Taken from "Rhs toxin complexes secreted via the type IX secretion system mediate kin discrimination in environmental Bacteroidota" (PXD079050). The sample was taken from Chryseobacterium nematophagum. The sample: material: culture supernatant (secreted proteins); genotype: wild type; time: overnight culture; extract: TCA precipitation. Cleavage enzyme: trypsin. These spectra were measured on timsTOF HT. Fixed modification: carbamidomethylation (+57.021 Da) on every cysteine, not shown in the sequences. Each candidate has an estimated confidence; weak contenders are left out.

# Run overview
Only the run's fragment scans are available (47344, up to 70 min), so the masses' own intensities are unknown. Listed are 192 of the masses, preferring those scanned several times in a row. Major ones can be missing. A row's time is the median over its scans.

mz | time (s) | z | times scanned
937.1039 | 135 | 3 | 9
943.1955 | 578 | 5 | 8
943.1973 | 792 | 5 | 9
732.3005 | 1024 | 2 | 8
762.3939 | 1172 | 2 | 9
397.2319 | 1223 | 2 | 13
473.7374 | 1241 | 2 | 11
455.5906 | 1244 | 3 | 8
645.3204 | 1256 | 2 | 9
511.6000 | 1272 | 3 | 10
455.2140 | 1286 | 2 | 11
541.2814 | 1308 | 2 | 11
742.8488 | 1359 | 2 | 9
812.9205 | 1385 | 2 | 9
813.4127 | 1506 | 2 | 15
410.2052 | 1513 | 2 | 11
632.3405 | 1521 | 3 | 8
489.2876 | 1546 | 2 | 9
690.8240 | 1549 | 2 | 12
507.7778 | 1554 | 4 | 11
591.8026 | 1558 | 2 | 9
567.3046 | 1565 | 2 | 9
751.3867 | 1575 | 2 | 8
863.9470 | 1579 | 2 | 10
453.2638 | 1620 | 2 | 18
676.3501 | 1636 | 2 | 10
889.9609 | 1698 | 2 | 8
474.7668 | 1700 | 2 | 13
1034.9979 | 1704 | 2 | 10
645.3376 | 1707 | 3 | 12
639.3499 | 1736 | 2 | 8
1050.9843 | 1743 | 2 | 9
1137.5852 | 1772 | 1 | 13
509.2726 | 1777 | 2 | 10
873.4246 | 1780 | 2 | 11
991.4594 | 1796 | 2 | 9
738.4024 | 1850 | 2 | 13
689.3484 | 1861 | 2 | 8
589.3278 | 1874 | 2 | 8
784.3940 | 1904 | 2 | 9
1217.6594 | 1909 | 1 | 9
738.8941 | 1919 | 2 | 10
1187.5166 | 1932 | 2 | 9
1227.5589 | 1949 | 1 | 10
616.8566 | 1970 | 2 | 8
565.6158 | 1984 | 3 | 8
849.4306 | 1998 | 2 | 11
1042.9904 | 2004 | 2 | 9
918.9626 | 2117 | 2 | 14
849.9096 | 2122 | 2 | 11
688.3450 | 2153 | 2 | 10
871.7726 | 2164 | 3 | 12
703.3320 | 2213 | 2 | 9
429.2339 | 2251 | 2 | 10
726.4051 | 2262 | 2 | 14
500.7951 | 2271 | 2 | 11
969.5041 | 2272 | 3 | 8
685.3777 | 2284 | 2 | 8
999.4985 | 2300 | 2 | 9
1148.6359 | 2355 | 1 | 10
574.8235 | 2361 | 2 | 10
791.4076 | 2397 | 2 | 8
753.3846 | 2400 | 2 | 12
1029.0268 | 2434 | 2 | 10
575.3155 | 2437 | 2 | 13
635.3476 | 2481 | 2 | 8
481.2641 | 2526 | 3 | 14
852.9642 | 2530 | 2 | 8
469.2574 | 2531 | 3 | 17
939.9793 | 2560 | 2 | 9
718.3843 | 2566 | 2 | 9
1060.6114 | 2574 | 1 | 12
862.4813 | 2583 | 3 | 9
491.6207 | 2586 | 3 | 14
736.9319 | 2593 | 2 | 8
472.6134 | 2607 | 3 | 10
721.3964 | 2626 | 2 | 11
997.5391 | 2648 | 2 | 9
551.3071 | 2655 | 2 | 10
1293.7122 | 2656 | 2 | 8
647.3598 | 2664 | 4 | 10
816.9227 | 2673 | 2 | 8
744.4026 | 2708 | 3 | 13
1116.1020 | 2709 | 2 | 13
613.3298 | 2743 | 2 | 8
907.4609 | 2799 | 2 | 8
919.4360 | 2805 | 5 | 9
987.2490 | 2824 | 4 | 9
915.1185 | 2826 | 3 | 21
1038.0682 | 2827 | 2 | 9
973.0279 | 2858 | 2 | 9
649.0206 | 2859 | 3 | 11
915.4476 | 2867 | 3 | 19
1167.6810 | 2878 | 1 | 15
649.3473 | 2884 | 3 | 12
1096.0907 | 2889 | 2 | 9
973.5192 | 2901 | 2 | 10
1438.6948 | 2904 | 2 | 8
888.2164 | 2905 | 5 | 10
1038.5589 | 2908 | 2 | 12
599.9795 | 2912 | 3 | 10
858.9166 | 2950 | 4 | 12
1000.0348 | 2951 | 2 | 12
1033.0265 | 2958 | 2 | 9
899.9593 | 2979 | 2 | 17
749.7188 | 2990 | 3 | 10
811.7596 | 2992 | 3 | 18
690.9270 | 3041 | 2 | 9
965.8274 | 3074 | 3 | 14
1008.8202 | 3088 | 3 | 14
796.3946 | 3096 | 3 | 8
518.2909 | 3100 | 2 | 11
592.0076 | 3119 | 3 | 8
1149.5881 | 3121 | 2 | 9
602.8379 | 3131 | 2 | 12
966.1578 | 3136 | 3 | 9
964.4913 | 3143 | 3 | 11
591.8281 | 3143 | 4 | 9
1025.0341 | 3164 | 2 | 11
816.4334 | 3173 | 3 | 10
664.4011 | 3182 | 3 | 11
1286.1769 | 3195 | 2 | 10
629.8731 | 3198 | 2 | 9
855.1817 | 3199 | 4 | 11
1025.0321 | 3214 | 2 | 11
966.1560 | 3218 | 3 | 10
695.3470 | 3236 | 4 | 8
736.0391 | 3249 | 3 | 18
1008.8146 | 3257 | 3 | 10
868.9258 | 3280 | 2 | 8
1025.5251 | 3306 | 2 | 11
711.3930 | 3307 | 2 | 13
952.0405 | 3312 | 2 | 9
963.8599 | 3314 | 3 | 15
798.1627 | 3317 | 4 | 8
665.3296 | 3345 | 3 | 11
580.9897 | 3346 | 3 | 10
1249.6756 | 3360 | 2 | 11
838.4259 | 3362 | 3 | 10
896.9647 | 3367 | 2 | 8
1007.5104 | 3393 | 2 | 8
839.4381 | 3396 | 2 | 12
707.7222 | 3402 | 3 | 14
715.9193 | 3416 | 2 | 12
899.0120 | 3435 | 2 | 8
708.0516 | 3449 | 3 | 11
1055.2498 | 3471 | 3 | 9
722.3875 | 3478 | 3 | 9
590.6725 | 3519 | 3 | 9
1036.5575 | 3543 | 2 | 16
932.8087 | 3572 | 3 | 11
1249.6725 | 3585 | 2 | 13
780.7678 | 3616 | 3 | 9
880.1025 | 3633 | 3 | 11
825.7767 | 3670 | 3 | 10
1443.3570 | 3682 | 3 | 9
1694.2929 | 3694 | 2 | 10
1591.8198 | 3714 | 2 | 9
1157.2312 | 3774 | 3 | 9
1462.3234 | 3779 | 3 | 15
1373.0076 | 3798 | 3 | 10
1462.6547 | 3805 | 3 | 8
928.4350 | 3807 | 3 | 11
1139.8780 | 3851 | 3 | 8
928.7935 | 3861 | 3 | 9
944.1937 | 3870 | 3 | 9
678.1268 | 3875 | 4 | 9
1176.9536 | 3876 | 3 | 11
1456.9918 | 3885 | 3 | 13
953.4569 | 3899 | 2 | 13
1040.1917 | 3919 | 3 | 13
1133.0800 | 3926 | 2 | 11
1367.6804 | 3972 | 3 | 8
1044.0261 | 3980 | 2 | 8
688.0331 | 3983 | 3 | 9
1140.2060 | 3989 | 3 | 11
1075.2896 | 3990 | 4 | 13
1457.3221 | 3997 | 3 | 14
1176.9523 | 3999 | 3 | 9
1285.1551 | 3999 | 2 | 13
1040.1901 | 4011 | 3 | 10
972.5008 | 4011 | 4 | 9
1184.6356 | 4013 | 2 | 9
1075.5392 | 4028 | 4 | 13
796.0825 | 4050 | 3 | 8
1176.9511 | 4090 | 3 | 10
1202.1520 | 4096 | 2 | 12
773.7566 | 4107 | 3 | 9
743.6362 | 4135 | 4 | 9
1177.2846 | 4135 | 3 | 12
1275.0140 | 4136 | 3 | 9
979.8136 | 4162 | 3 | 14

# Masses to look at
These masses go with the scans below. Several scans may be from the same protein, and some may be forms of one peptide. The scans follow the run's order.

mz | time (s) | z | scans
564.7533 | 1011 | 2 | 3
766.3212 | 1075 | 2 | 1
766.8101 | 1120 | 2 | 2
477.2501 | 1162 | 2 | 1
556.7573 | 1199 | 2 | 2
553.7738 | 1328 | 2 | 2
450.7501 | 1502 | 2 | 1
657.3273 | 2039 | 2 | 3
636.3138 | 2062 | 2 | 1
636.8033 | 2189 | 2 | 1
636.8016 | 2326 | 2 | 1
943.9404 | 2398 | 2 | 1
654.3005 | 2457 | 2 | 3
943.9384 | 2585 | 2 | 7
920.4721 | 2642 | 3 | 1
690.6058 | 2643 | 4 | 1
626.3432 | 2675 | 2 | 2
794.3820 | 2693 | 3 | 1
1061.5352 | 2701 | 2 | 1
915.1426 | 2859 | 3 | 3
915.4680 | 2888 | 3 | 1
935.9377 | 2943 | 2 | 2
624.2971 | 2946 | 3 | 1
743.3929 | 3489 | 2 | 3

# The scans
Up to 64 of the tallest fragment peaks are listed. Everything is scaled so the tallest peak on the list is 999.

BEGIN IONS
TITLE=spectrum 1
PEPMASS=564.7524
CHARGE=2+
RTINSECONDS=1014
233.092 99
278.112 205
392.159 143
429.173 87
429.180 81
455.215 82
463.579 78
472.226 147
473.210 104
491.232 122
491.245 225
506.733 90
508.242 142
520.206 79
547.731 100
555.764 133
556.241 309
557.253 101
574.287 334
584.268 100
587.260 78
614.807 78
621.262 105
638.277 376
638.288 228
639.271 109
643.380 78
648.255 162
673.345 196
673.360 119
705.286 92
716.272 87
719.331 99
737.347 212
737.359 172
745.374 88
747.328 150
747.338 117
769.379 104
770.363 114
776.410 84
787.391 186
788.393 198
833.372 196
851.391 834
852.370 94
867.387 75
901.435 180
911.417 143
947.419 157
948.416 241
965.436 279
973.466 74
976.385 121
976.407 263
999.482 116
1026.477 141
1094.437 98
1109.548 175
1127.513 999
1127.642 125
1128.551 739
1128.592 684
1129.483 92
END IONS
Ions assigned:
ion	m/z
b2	278.112
b3	392.159
b4-H2O	473.210
b4	491.232
y4	491.245
prec-NH3^2	556.241
y5-CH4SO	574.287
y5-NH3	621.262
y5	638.277
y6-H2O	719.331
y6	737.347
y7-CH4SO	787.391
y7-H2O	833.372
y7	851.391
y8-CH4SO	901.435
y8-H2O	947.419
y8-NH3	948.416
y8	965.436
Possible identities:
  YNNVM(ox)ENTK, 99%
Source protein: Thiol-activated cytolysin (D1632_06860, A0A3M7LD21)

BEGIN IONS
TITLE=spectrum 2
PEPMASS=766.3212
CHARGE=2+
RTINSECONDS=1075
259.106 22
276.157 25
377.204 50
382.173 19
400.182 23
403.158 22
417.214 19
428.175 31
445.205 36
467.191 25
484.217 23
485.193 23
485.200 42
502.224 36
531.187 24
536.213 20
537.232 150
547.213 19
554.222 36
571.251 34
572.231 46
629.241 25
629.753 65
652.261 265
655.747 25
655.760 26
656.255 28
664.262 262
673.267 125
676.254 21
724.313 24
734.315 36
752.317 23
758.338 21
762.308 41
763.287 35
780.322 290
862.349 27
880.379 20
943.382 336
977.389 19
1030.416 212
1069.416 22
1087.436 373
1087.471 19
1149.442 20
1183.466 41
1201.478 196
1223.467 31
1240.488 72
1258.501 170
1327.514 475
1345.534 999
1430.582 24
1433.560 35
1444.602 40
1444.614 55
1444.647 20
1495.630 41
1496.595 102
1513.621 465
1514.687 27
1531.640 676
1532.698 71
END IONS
Ions assigned:
ion	m/z
int SGN	259.106
y2	276.157
y3	377.204
b5-NH3	428.175
b5	445.205
b6-H2O	484.217
b6-NH3	485.200
b6	502.224
y4	537.232
b7-H2O	571.251
b7-NH3	572.231
y11^2	629.753
y5	652.261
y12-H2O^2	664.262
y12^2	673.267
b8-H2O	734.315
b8	752.317
y6-H2O	762.308
y6-NH3	763.287
y6	780.322
b9	880.379
y7	943.382
b10-H2O	977.389
y8	1030.416
y9-H2O	1069.416
y9	1087.436
y10-H2O	1183.466
y10	1201.478
y11-H2O	1240.488
y11	1258.501
y12-H2O	1327.514
y12	1345.534
y13	1444.602
prec	1531.640
Possible identities:
  SVSGNGSYQDCTEK, 99%
Source protein: Thiol-activated cytolysin (D1632_06860, A0A3M7LD21)

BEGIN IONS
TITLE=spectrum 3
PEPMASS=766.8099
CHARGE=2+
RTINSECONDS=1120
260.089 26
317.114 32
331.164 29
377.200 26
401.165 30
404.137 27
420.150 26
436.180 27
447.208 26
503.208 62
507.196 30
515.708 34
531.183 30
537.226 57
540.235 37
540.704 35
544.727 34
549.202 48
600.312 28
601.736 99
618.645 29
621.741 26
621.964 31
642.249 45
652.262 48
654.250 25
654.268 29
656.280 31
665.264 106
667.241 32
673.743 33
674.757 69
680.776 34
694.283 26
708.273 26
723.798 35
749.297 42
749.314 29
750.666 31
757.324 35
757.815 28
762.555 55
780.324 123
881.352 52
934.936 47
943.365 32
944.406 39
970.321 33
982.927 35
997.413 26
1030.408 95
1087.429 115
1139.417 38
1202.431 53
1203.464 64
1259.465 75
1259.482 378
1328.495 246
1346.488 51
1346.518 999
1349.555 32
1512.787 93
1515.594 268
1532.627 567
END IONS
Against scan 2, this peptide measures about 0.98 Da heavier. Shared peaks include scan 2's y3, y4, y5, y6, y7, y8 and y9. Moved by the same mass: that scan's b6 to 503.208, b9 to 881.352, y11 to 1259.482, y12 to 1346.518.
Ions assigned:
ion	m/z
b4	331.164
y3	377.200
int GSYQ	436.180
b6	503.208
y8-NH3^2	507.196
y8^2	515.708
y4	537.226
y10^2	601.736
y11-NH3^2	621.741
y5	652.262
prec-H2O^2	757.815
y6	780.324
b9	881.352
y7	943.365
y8	1030.408
y9	1087.429
b11-NH3	1139.417
y11	1259.482
y12-H2O	1328.495
y12	1346.518
Possible identities:
  SVSGN(deam)GSYQDCTEK, 99%
Source protein: Thiol-activated cytolysin (D1632_06860, A0A3M7LD21)

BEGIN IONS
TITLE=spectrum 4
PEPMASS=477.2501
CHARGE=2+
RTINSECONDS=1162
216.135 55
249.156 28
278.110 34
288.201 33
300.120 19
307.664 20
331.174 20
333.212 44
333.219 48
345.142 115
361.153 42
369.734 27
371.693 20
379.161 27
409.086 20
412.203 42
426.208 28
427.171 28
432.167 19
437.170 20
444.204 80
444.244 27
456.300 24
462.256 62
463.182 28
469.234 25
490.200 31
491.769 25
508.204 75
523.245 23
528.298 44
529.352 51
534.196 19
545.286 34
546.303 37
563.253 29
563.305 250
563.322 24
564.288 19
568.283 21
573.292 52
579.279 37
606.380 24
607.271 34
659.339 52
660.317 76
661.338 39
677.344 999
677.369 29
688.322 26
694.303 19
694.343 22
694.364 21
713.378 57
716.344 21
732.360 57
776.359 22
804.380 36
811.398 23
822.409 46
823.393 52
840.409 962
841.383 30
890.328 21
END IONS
Ions assigned:
ion	m/z
y2-H2O	216.135
a2	249.156
y3	333.212
int NTE	345.142
int YNT-H2O	361.153
int YNT	379.161
y4-H2O	444.244
y4	462.256
int YNTE	508.204
y5-H2O	545.286
y5	563.305
y6-H2O	659.339
y6-NH3	660.317
y6	677.344
y7-H2O	822.409
y7-NH3	823.393
y7	840.409
Possible identities:
  IYNTEVSK, 99%
Source protein: SRPBCC domain-containing protein (D1632_03070, A0A3M7LDZ8)

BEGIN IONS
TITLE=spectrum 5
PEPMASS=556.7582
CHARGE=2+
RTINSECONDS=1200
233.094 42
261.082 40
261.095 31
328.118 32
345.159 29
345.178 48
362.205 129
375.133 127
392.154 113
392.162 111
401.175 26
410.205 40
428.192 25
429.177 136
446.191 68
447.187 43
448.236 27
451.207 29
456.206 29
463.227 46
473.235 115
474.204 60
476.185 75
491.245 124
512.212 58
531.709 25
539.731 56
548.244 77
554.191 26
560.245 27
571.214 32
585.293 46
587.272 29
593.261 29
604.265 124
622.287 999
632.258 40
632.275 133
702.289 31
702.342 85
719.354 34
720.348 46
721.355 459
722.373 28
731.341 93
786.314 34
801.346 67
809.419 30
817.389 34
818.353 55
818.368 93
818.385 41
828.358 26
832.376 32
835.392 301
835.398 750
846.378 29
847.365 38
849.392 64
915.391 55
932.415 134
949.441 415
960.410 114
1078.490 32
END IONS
Compared with scan 1, the neutral mass is about 15.99 Da lighter. Shared peaks include scan 1's b3 and y4. Shifted by that mass: scan 1's y5 to 622.287, y6 to 721.355, y7 to 835.398, y8 to 949.441.
Ions assigned:
ion	m/z
int NVM	345.159
y3-NH3	345.178
y3	362.205
b3-NH3	375.133
b3	392.154
y4-H2O	473.235
int NVME	474.204
y4	491.245
prec-NH3^2	548.244
y5	622.287
y6	721.355
y7-H2O	817.389
y7-NH3	818.368
y7	835.398
y8-NH3	932.415
y8	949.441
Possible identities:
  YNNVMENTK, 99%
Source protein: Thiol-activated cytolysin (D1632_06860, A0A3M7LD21)

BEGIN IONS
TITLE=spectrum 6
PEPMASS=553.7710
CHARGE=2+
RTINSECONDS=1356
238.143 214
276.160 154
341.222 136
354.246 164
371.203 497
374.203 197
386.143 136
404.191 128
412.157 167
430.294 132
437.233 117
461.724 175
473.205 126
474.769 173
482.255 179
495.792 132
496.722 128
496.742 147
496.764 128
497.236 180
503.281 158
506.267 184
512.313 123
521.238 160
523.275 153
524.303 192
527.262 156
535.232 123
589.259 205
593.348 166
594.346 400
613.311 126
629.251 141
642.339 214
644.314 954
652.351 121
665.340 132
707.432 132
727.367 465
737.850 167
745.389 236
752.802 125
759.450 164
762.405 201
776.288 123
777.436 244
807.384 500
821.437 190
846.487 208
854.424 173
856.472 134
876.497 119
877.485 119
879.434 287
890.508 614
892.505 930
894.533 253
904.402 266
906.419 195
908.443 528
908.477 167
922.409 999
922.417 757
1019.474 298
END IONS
Ions assigned:
ion	m/z
y3	371.203
y6^2	404.191
y5	644.314
y6	807.384
y7-H2O	904.402
y7	922.409
Possible identities:
  AIDYCISHK, 75%
  another sequence or form, 25%
Source protein: Acetyl-coenzyme A carboxylase carboxyl transferase subunit beta (accD, A0A3M7LE86), if the peptide is right

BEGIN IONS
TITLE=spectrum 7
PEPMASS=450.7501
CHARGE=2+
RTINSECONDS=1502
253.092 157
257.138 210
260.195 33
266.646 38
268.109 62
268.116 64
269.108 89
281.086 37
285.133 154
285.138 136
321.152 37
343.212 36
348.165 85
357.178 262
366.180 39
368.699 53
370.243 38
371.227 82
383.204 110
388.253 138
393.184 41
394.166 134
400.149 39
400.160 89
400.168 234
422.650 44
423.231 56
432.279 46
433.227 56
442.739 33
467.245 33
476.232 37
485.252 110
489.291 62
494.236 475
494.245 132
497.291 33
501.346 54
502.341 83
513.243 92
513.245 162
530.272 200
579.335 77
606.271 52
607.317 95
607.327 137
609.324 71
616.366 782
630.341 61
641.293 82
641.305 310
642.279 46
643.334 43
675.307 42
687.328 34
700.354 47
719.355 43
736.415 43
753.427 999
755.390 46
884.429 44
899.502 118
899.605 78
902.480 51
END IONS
Ions assigned:
ion	m/z
int HD	253.092
a2	257.138
y2	260.195
b2	285.133
b5^2	321.152
int DLQ	357.178
b6-H2O^2	368.699
y3-H2O	370.243
y3-NH3	371.227
y3	388.253
b3	400.160
a4	485.252
int HDLQ	494.236
y4	501.346
b4	513.245
y5	616.366
b5	641.305
y6	753.427
Possible identities:
  FHDLQIK, 99%
Source protein: DUF3575 domain-containing protein (D1632_17040, A0A3M7L974)

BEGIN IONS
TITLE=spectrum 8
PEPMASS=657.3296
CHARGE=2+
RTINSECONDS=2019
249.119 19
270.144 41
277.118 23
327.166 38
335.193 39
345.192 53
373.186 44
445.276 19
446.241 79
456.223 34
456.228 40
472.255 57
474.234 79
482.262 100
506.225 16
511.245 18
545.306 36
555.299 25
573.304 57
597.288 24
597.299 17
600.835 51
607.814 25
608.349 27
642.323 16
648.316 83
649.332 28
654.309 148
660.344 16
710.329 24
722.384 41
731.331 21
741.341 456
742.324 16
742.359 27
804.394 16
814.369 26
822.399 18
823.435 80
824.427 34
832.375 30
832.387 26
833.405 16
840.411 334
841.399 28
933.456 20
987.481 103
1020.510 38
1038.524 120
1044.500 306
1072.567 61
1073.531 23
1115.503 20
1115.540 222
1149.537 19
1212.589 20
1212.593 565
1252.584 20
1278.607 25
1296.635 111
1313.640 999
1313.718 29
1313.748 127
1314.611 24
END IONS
Ions assigned:
ion	m/z
b3	270.144
b4	327.166
y3	335.193
int PAGF	373.186
a5	446.241
b5-H2O	456.223
int PAGFV	472.255
b5	474.234
y4	482.262
a6	545.306
b6-H2O	555.299
b6	573.304
y5	597.288
b7-H2O	642.323
prec-H2O^2	648.316
y6	654.309
y7	741.341
a9	804.394
b9-H2O	814.369
y8-H2O	822.399
b9	832.387
y8	840.411
y9	987.481
y10	1044.500
y11	1115.540
y12	1212.589
prec	1313.640
Possible identities:
  TPAGFVSGDFSTK, 99%
Source protein: Thiol-activated cytolysin (D1632_06860, A0A3M7LD21)

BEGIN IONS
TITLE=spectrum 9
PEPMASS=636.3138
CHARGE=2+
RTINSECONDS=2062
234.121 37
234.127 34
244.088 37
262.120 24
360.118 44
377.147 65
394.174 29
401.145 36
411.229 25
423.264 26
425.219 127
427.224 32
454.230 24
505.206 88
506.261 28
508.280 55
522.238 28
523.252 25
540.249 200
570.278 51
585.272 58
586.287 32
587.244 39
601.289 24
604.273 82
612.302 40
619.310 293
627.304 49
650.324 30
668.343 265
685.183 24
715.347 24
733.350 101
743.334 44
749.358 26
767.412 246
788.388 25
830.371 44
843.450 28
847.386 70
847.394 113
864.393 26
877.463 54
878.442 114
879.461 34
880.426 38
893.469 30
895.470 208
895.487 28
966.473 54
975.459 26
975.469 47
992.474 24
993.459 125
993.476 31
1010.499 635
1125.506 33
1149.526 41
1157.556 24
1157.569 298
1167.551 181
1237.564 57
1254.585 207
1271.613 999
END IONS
Ions assigned:
ion	m/z
a2	234.121
b2	262.120
b3-NH3	360.118
b3	377.147
y3	425.219
b4	505.206
y4-H2O	522.238
y4	540.249
y9-H2O^2	570.278
b5-NH3	587.244
b5	604.273
prec-H2O^2	627.304
y5	668.343
b6-NH3	715.347
y6	767.412
b7-NH3	830.371
b7	847.394
y7-H2O	877.463
y7-NH3	878.442
y7	895.470
y8-NH3	993.476
y8	1010.499
b9	1125.506
y9	1157.569
prec	1271.613
Possible identities:
  NFDQVKDFMK, 99%
Source protein: Thiol-activated cytolysin (D1632_06860, A0A3M7LD21)

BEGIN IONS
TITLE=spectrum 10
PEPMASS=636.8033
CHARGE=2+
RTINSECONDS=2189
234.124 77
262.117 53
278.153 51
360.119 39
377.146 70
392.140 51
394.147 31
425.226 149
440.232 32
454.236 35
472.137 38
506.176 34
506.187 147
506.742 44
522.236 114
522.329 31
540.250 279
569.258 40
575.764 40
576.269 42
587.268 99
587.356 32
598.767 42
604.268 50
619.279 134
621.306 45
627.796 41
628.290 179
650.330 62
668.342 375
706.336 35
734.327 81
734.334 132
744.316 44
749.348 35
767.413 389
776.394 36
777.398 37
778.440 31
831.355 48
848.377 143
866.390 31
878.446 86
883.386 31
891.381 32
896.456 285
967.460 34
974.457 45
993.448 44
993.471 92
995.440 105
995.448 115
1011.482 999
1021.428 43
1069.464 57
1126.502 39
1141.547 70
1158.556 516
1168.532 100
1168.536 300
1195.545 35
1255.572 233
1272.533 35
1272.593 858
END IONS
Relative to scan 9, the neutral mass is about 0.98 Da heavier. The peaks in common include that scan's b2, b3, y3, y4, y5 and y6. Shifted by that mass: that scan's b4 to 506.187, b7 to 848.377, b9 to 1126.502, y7 to 896.456, y8 to 1011.482.
Ions assigned:
ion	m/z
a2	234.124
b2	262.117
y2	278.153
b3-NH3	360.119
b3	377.146
y3	425.226
b4	506.187
y4-H2O	522.236
y4	540.250
prec-H2O^2	627.796
prec-NH3^2	628.290
y5-H2O	650.330
y5	668.342
y6	767.413
b7-NH3	831.355
b7	848.377
y7-H2O	878.446
y7	896.456
y8-H2O	993.471
b8	995.448
y8	1011.482
b9	1126.502
y9	1158.556
prec	1272.593
Possible identities:
  NFDQ(deam)VKDFMK, 99%
Source protein: Thiol-activated cytolysin (D1632_06860, A0A3M7LD21)

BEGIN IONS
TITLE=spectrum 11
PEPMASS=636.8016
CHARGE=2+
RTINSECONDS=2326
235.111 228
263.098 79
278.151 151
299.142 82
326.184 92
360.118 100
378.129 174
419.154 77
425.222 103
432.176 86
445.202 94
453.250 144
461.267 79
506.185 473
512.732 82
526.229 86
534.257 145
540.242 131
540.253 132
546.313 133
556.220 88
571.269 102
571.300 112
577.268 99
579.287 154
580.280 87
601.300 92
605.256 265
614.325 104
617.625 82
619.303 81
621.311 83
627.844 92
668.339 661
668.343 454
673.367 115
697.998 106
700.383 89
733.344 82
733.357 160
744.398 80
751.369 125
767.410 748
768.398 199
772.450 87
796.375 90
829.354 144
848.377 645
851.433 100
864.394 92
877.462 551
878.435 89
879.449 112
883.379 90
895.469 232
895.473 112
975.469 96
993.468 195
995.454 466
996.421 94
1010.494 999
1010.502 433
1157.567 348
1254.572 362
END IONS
Same precursor as scan 10, but 2 min later. A modification may sit on another residue here, which would move the fragments between the two sites. The peaks in common include scan 10's b4, b7, b8, y2, y3, y4, y5 and y6.
Ions assigned:
ion	m/z
a2	235.111
b2	263.098
y2	278.151
b3-H2O	360.118
b3	378.129
y3	425.222
b4	506.185
y4	540.253
y9^2	579.287
b5	605.256
y5	668.343
b6	733.357
y6	767.410
b7	848.377
y7-H2O	877.462
y7-NH3	878.435
y7	895.469
y8-NH3	993.468
b8	995.454
y8	1010.494
y9	1157.567
Possible identities:
  N(deam)FDQVKDFMK, 99%
Source protein: Thiol-activated cytolysin (D1632_06860, A0A3M7LD21)

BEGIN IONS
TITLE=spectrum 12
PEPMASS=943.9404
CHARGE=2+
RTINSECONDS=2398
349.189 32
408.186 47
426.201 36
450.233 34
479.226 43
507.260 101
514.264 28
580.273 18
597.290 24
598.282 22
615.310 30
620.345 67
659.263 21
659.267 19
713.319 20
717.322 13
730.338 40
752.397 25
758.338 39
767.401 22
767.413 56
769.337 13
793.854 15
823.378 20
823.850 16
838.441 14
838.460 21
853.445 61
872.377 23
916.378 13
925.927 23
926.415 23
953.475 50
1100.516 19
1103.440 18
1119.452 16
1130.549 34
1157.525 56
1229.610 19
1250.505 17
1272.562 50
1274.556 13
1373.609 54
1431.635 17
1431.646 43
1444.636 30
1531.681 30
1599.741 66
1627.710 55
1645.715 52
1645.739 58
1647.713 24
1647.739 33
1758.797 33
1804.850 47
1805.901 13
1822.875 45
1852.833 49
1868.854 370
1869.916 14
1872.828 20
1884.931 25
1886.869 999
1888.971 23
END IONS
Ions assigned:
ion	m/z
y3	349.189
b5-NH3	426.201
y4	450.233
y5	507.260
b6	514.264
b7-H2O	597.290
b7-NH3	598.282
b7	615.310
y6	620.345
b8-NH3	713.319
b8	730.338
y7	767.413
b9-H2O	769.337
y8	838.441
b10-H2O	916.378
y9	953.475
y10	1100.516
b12-NH3	1103.440
y11	1157.525
b13-NH3	1250.505
y12	1272.562
y13	1373.609
y14	1444.636
y15	1531.681
y17-H2O	1627.710
y17	1645.715
y18	1758.797
prec	1886.869
Possible identities:
  QIGGSATDGM(ox)DAFLGTMAK, 99%
Source protein: Thiol-activated cytolysin (D1632_06860, A0A3M7LD21)
Looks chimeric with: WVDEEVNYTQNYLSK [z=2] - b5 659.267, y6 752.397, b6 758.338, y7 853.445, b7 872.377, y9 1130.549, y10 1229.610

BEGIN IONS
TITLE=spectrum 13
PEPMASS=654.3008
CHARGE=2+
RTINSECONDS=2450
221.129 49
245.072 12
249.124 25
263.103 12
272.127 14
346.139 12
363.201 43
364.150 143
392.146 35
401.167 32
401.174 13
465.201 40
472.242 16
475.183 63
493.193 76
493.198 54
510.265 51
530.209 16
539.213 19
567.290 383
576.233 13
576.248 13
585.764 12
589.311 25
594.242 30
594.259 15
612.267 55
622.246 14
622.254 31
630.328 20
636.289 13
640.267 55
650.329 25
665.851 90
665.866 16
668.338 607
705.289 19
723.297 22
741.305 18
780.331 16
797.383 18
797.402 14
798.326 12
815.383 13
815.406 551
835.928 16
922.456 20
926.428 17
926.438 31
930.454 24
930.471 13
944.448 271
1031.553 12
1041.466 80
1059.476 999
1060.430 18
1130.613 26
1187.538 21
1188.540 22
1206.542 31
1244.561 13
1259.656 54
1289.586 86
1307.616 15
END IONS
Ions assigned:
ion	m/z
a2	221.129
b2	249.124
int FD	263.103
b3-H2O	346.139
y3	363.201
b3	364.150
int FDE	392.146
a4	465.201
b4-H2O	475.183
b4	493.193
y4	510.265
int FDEF	539.213
y5	567.290
a5	612.267
b5-H2O	622.254
b5	640.267
y6-H2O	650.329
y6	668.338
b6-H2O	723.297
b6	741.305
y7-H2O	797.402
b7	798.326
y7	815.406
y8-H2O	926.438
y8	944.448
y9-H2O	1041.466
y9	1059.476
y10-H2O	1188.540
y10	1206.542
Possible identities:
  TFDEFTGFTSR, 99%
Source protein: Thiol-activated cytolysin (D1632_06860, A0A3M7LD21)
Looks chimeric with: VGDEVEAEVLTLDREER [z=3] - b4 401.167, y8 1031.553, y9 1130.613, y10 1259.656

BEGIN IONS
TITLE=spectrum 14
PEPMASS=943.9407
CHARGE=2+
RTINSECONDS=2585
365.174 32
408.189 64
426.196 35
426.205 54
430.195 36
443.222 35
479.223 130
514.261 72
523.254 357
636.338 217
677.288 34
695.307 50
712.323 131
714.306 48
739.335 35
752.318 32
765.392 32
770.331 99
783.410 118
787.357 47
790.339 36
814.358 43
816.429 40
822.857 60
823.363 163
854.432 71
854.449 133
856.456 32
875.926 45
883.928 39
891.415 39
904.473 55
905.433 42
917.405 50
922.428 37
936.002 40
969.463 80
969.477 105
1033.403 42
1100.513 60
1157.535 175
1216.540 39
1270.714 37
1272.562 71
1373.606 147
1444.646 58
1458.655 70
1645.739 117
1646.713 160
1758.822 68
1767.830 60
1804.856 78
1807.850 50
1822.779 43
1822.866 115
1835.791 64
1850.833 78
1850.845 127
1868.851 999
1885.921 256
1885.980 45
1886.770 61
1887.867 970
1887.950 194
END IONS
The same precursor as scan 12, but 3 min later. A modification may sit on another residue here, which would move the fragments between the two sites. Shared peaks include that scan's b6, y10, y11, y12, y13, y14, y17 and y18.
Ions assigned:
ion	m/z
b5-NH3	426.196
b5	443.222
b6	514.261
y5	523.254
y6	636.338
b8-H2O	712.323
y14-NH3^2	714.306
y7-H2O	765.392
b9-NH3	770.331
y7	783.410
b9	787.357
y17-H2O^2	814.358
y17^2	823.363
y8	854.449
y9	969.477
y10	1100.513
y11	1157.535
y12	1272.562
y13	1373.606
y14	1444.646
y17	1645.739
y18	1758.822
Possible identities:
  QIGGSATDGMDAFLGTM(ox)AK, 99%
Source protein: Thiol-activated cytolysin (D1632_06860, A0A3M7LD21)

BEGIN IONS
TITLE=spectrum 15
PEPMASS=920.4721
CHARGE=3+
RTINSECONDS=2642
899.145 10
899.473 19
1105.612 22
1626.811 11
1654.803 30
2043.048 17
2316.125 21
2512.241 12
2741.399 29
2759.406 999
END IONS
Ions assigned:
ion	m/z
prec-CH4SO^3	899.145
prec-CH4SO^3 13C	899.473
y10	1105.612
a15	1626.811
b15	1654.803
y18	2043.048
b21	2316.125
b23	2512.241
prec	2759.406
Possible identities:
  TNM(ox)GAIIHYTAINTHPGFFNVPVTK, 60%
  another sequence or form, 40%
Source protein: Thiol-activated cytolysin (D1632_06860, A0A3M7LD21), if the peptide is right

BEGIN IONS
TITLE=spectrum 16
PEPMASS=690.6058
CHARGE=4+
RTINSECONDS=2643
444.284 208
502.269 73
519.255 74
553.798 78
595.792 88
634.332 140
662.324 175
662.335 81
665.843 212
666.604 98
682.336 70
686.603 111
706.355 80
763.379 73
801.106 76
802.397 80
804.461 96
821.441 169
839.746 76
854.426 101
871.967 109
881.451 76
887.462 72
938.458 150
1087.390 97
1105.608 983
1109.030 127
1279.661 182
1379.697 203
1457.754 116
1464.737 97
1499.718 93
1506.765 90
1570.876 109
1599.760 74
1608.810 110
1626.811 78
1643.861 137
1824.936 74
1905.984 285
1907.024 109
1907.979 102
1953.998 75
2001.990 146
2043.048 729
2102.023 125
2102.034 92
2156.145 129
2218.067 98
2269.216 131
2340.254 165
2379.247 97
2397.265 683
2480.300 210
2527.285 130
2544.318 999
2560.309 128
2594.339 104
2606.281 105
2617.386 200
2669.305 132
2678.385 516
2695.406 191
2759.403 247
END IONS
Ions assigned:
ion	m/z
y4	444.284
int PGFFNV	662.335
y7	804.461
y15^2	821.441
b8	854.426
y16^2	871.967
y10	1105.608
b20^2	1109.030
y13	1457.754
b14-H2O	1499.718
y17	1905.984
y18	2043.048
y19	2156.145
y20	2269.216
y21	2340.254
y22-H2O	2379.247
y22	2397.265
y23-CH4SO	2480.300
y23-NH3	2527.285
y23	2544.318
prec	2759.403
Possible identities:
  TNM(ox)GAIIHYTAINTHPGFFNVPVTK, 99%
Source protein: Thiol-activated cytolysin (D1632_06860, A0A3M7LD21)

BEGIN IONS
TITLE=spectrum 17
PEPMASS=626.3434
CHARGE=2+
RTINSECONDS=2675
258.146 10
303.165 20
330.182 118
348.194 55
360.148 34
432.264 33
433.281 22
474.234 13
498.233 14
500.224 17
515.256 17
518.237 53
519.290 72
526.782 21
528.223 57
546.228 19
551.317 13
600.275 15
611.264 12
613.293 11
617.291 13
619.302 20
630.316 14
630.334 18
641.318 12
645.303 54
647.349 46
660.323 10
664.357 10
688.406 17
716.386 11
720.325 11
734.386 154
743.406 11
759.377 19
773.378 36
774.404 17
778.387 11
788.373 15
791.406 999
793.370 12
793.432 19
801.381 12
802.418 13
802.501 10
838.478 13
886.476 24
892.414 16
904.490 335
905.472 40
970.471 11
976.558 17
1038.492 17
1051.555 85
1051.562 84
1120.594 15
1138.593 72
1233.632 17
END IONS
Ions assigned:
ion	m/z
int IGS	258.146
b3-H2O	330.182
b3	348.194
y3	432.264
y4	519.290
y5-NH3	630.316
y5	647.349
y6-H2O	716.386
y6	734.386
y7	791.406
b8-H2O	802.418
y8-H2O	886.476
y8	904.490
y9	1051.555
y10-H2O	1120.594
y10	1138.593
Possible identities:
  LSFIGSQSWVK, 99%
Source protein: Thiol-activated cytolysin (D1632_06860, A0A3M7LD21)

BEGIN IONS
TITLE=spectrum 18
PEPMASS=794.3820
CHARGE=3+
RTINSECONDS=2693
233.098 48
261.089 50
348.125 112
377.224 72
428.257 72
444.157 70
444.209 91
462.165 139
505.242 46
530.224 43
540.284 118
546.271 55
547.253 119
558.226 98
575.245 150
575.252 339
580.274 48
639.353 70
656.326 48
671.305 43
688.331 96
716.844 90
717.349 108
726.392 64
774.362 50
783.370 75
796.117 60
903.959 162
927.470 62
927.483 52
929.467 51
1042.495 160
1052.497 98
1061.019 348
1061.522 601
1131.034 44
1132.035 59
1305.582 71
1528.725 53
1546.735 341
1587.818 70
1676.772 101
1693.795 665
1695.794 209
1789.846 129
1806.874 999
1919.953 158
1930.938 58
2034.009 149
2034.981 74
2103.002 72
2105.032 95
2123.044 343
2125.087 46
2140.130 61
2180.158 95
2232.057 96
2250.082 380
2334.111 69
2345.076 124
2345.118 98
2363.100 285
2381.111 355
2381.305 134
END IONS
Ions assigned:
ion	m/z
a2	233.098
b2	261.089
b3	348.125
y3	377.224
b4-H2O	444.157
int ESNI	444.209
b4	462.165
int FNKD	505.242
y4	540.284
a5	547.253
b5-NH3	558.226
b5	575.252
y5	639.353
b6-NH3	671.305
b6	688.331
y12^2	716.844
y12^2 13C	717.349
y6	726.392
y8	927.470
y9	1042.495
b18^2	1052.497
y18^2	1061.019
y18^2 13C	1061.522
y13-H2O	1528.725
y13	1546.735
y14-NH3	1676.772
y14	1693.795
y15-NH3	1789.846
y15	1806.874
y16	1919.953
y17	2034.009
y18-H2O	2103.002
y19-H2O	2232.057
y19	2250.082
prec	2381.111
Possible identities:
  MESNIIFNKDFDSNSVYVMK, 99%
Source protein: SRPBCC domain-containing protein (D1632_03070, A0A3M7LDZ8)

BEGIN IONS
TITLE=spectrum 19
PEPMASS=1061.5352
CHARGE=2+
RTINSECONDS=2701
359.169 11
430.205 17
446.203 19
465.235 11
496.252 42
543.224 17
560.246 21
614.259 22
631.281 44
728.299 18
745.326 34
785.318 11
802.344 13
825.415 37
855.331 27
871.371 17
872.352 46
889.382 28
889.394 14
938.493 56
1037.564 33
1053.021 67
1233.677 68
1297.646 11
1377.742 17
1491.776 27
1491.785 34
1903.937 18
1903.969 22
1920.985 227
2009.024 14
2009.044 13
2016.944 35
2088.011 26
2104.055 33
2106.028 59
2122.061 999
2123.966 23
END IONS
Ions assigned:
ion	m/z
int PFN	359.169
int PFNA	430.205
b4	446.203
int TVTY	465.235
y4	496.252
b5-NH3	543.224
b5	560.246
b6-NH3	614.259
b6	631.281
b7-NH3	728.299
b7	745.326
b8-NH3	785.318
b8	802.344
y7	825.415
b9-H2O	871.371
b9-NH3	872.352
b9	889.382
y8	938.493
y9	1037.564
prec-NH3^2	1053.021
y11	1233.677
b13	1297.646
y13	1377.742
y14	1491.776
y18-NH3	1903.969
y18	1920.985
prec	2122.061
Possible identities:
  NSPFNANGSPVVIETVTYGR, 99%
Source protein: Thiol-activated cytolysin (D1632_06860, A0A3M7LD21)

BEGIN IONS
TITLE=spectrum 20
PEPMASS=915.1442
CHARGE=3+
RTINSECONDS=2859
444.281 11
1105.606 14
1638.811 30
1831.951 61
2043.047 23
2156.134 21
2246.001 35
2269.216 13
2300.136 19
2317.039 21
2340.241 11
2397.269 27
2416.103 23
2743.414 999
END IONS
Relative to scan 16, the neutral mass is about 15.98 Da lighter. The peaks in common include that scan's y4, y10, y18, y19, y20, y21 and y22.
Ions assigned:
ion	m/z
y4	444.281
y10	1105.606
b15	1638.811
y18	2043.047
y19	2156.134
y20	2269.216
b21	2300.136
y21	2340.241
y22	2397.269
prec	2743.414
Possible identities:
  TNMGAIIHYTAINTHPGFFNVPVTK, 90%
Source protein: Thiol-activated cytolysin (D1632_06860, A0A3M7LD21)

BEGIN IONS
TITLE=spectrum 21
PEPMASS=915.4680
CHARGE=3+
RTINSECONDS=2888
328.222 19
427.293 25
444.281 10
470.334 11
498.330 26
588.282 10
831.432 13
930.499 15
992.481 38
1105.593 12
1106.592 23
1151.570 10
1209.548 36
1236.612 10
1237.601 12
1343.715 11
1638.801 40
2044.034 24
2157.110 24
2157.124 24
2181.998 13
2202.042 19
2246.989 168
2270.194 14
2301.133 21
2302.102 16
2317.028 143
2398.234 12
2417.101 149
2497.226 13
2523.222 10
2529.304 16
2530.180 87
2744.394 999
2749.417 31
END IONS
Relative to scan 20, the neutral mass is about 0.97 Da heavier. Shared peaks include scan 20's b15 and y4. Shifted by that mass: scan 20's b21 to 2301.133, y10 to 1106.592, y18 to 2044.034, y19 to 2157.110, y20 to 2270.194.
Ions assigned:
ion	m/z
y4	444.281
b6	588.282
y10	1106.592
b15	1638.801
y18	2044.034
y19	2157.110
b20	2202.042
y20	2270.194
b21	2301.133
y22	2398.234
b23	2497.226
y23	2529.304
prec	2744.394
Possible identities:
  TNMGAIIHYTAINTHPGFFN(deam)VPVTK, 55%
  TNMGAIIHYTAIN(deam)THPGFFNVPVTK, 25%
  another sequence or form, 20%
The doubt is over which residue is modified.
Source protein: Thiol-activated cytolysin (D1632_06860, A0A3M7LD21), if the peptide is right

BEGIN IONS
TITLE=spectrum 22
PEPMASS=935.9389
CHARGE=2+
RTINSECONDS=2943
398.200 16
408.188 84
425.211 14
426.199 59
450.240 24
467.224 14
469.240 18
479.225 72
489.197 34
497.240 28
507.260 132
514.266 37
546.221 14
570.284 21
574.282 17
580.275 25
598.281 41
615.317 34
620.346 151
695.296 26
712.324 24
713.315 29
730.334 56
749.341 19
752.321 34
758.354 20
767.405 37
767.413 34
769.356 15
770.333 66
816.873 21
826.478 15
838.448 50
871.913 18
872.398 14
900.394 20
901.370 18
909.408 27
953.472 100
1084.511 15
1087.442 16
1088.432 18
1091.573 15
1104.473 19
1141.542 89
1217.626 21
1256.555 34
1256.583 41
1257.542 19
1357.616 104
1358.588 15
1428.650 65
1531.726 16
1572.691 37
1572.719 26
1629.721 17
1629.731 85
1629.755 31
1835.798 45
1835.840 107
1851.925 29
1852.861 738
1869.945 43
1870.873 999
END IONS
Against scan 12, this peptide measures about 16.00 Da lighter. The peaks in common include scan 12's b7, b8, y4, y5, y6, y7, y8 and y9. Moved by the same mass: that scan's y10 to 1084.511, y11 to 1141.542, y12 to 1256.555, y13 to 1357.616, y14 to 1428.650.
Ions assigned:
ion	m/z
b5-H2O	425.211
b5-NH3	426.199
y4	450.240
b6-NH3	497.240
y5	507.260
b6	514.266
b7-NH3	598.281
b7	615.317
y6	620.346
b8-H2O	712.324
b8-NH3	713.315
b8	730.334
y15-H2O^2	749.341
y15^2	758.354
y7	767.413
b9-H2O	769.356
b9-NH3	770.333
y8	838.448
y18^2	871.913
b10-H2O	900.394
b10-NH3	901.370
y9	953.472
y10	1084.511
b12-NH3	1087.442
b12	1104.473
y11	1141.542
y12	1256.555
y13	1357.616
y14	1428.650
y16	1572.691
y17	1629.721
prec	1870.873
Possible identities:
  QIGGSATDGMDAFLGTMAK, 99%
Source protein: Thiol-activated cytolysin (D1632_06860, A0A3M7LD21)

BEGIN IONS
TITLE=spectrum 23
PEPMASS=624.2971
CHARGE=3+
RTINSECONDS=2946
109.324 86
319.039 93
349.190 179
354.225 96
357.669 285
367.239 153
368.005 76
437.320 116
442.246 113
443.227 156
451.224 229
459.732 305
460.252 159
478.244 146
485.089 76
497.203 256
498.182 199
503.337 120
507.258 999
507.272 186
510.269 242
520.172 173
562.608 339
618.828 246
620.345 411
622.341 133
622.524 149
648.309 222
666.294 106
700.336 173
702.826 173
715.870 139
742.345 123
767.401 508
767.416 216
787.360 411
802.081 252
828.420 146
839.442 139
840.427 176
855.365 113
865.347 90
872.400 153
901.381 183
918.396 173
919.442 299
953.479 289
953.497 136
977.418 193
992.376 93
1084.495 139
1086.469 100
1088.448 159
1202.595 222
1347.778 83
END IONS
Same neutral mass as scan 22, in a different charge state and at about the same time. Recurring here: scan 22's y5, y6, y7 and y9.
Ions assigned:
ion	m/z
y3	349.190
b5	443.227
y5	507.258
y6	620.345
y7	767.416
b9	787.360
b10-NH3	901.381
b10	918.396
y9	953.479
b12-H2O	1086.469
Possible identities:
  QIGGSATDGMDAFLGTMAK, 90%
Source protein: Thiol-activated cytolysin (D1632_06860, A0A3M7LD21)

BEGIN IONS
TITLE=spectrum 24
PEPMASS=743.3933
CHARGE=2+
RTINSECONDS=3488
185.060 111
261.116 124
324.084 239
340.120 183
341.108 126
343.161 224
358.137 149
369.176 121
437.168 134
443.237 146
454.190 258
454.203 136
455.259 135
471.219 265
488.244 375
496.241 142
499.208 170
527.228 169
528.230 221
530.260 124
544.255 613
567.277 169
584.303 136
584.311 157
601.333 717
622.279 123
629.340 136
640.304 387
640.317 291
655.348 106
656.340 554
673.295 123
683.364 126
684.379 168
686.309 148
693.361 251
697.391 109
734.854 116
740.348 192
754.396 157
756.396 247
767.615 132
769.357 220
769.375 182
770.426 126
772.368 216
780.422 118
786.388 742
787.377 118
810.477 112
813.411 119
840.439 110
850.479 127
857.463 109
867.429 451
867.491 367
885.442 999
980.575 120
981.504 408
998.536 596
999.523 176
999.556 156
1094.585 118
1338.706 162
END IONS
Ions assigned:
ion	m/z
y2	261.116
y3-NH3	358.137
int ILNN	455.259
y4-NH3	471.219
y4	488.244
b5-NH3	527.228
b5	544.255
y5-NH3	584.303
y5	601.333
b6-NH3	640.317
y6-NH3	683.364
b7-NH3	769.357
b7	786.388
b8-H2O	867.429
b8	885.442
b9-NH3	981.504
b9	998.536
b10-NH3	1094.585
Possible identities:
  MGLNQLEVILNNQ, 90%
Source protein: SRPBCC domain-containing protein (D1632_03070, A0A3M7LDZ8)

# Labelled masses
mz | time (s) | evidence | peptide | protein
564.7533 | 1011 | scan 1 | YNNVM(ox)ENTK | Thiol-activated cytolysin (A0A3M7LD21)
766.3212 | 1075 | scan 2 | SVSGNGSYQDCTEK | Thiol-activated cytolysin (A0A3M7LD21)
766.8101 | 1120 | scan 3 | SVSGN(deam)GSYQDCTEK | Thiol-activated cytolysin (A0A3M7LD21)
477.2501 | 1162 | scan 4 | IYNTEVSK | SRPBCC domain-containing protein (A0A3M7LDZ8)
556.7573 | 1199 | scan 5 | YNNVMENTK | Thiol-activated cytolysin (A0A3M7LD21)
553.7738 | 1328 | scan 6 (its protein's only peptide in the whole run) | AIDYCISHK (uncertain) | accD, if the peptide is right (rests on one peptide)
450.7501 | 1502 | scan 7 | FHDLQIK | DUF3575 domain-containing protein (A0A3M7L974)
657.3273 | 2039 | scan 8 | TPAGFVSGDFSTK | Thiol-activated cytolysin (A0A3M7LD21)
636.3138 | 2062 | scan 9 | NFDQVKDFMK | Thiol-activated cytolysin (A0A3M7LD21)
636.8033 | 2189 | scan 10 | NFDQ(deam)VKDFMK | Thiol-activated cytolysin (A0A3M7LD21)
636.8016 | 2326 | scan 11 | N(deam)FDQVKDFMK | Thiol-activated cytolysin (A0A3M7LD21)
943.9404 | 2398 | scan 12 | QIGGSATDGM(ox)DAFLGTMAK | Thiol-activated cytolysin (A0A3M7LD21)
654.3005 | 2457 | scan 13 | TFDEFTGFTSR | Thiol-activated cytolysin (A0A3M7LD21)
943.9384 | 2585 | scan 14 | QIGGSATDGMDAFLGTM(ox)AK | Thiol-activated cytolysin (A0A3M7LD21)
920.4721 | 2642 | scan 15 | TNM(ox)GAIIHYTAINTHPGFFNVPVTK (uncertain) | Thiol-activated cytolysin (A0A3M7LD21), if the peptide is right
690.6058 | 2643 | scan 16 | TNM(ox)GAIIHYTAINTHPGFFNVPVTK | Thiol-activated cytolysin (A0A3M7LD21)
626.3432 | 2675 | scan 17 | LSFIGSQSWVK | Thiol-activated cytolysin (A0A3M7LD21)
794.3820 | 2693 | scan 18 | MESNIIFNKDFDSNSVYVMK | SRPBCC domain-containing protein (A0A3M7LDZ8)
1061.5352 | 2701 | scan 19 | NSPFNANGSPVVIETVTYGR | Thiol-activated cytolysin (A0A3M7LD21)
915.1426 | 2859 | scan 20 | TNMGAIIHYTAINTHPGFFNVPVTK | Thiol-activated cytolysin (A0A3M7LD21)
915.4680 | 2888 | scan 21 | TNMGAIIHYTAINTHPGFFN(deam)VPVTK (uncertain) | Thiol-activated cytolysin (A0A3M7LD21), if the peptide is right
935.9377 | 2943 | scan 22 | QIGGSATDGMDAFLGTMAK | Thiol-activated cytolysin (A0A3M7LD21)
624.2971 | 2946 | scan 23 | QIGGSATDGMDAFLGTMAK | Thiol-activated cytolysin (A0A3M7LD21)
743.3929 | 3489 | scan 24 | MGLNQLEVILNNQ | SRPBCC domain-containing protein (A0A3M7LDZ8)

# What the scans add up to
- Scans 1, 2, 3, 5, 8, 9, 10, 11, 12, 13, 14, 16, 17, 19, 20, 22 and 23: 9 peptides of Thiol-activated cytolysin (D1632_06860, A0A3M7LD21). These scans cover residues 80-90, 233-263, 288-309, 314-342 and 350-388 of its 537 residues. Scans 15 and 21 may belong here too.
- Scans 4, 18 and 24: 3 peptides of SRPBCC domain-containing protein (D1632_03070, A0A3M7LDZ8). These scans cover residues 1-28 and 151-163 of its 163 residues.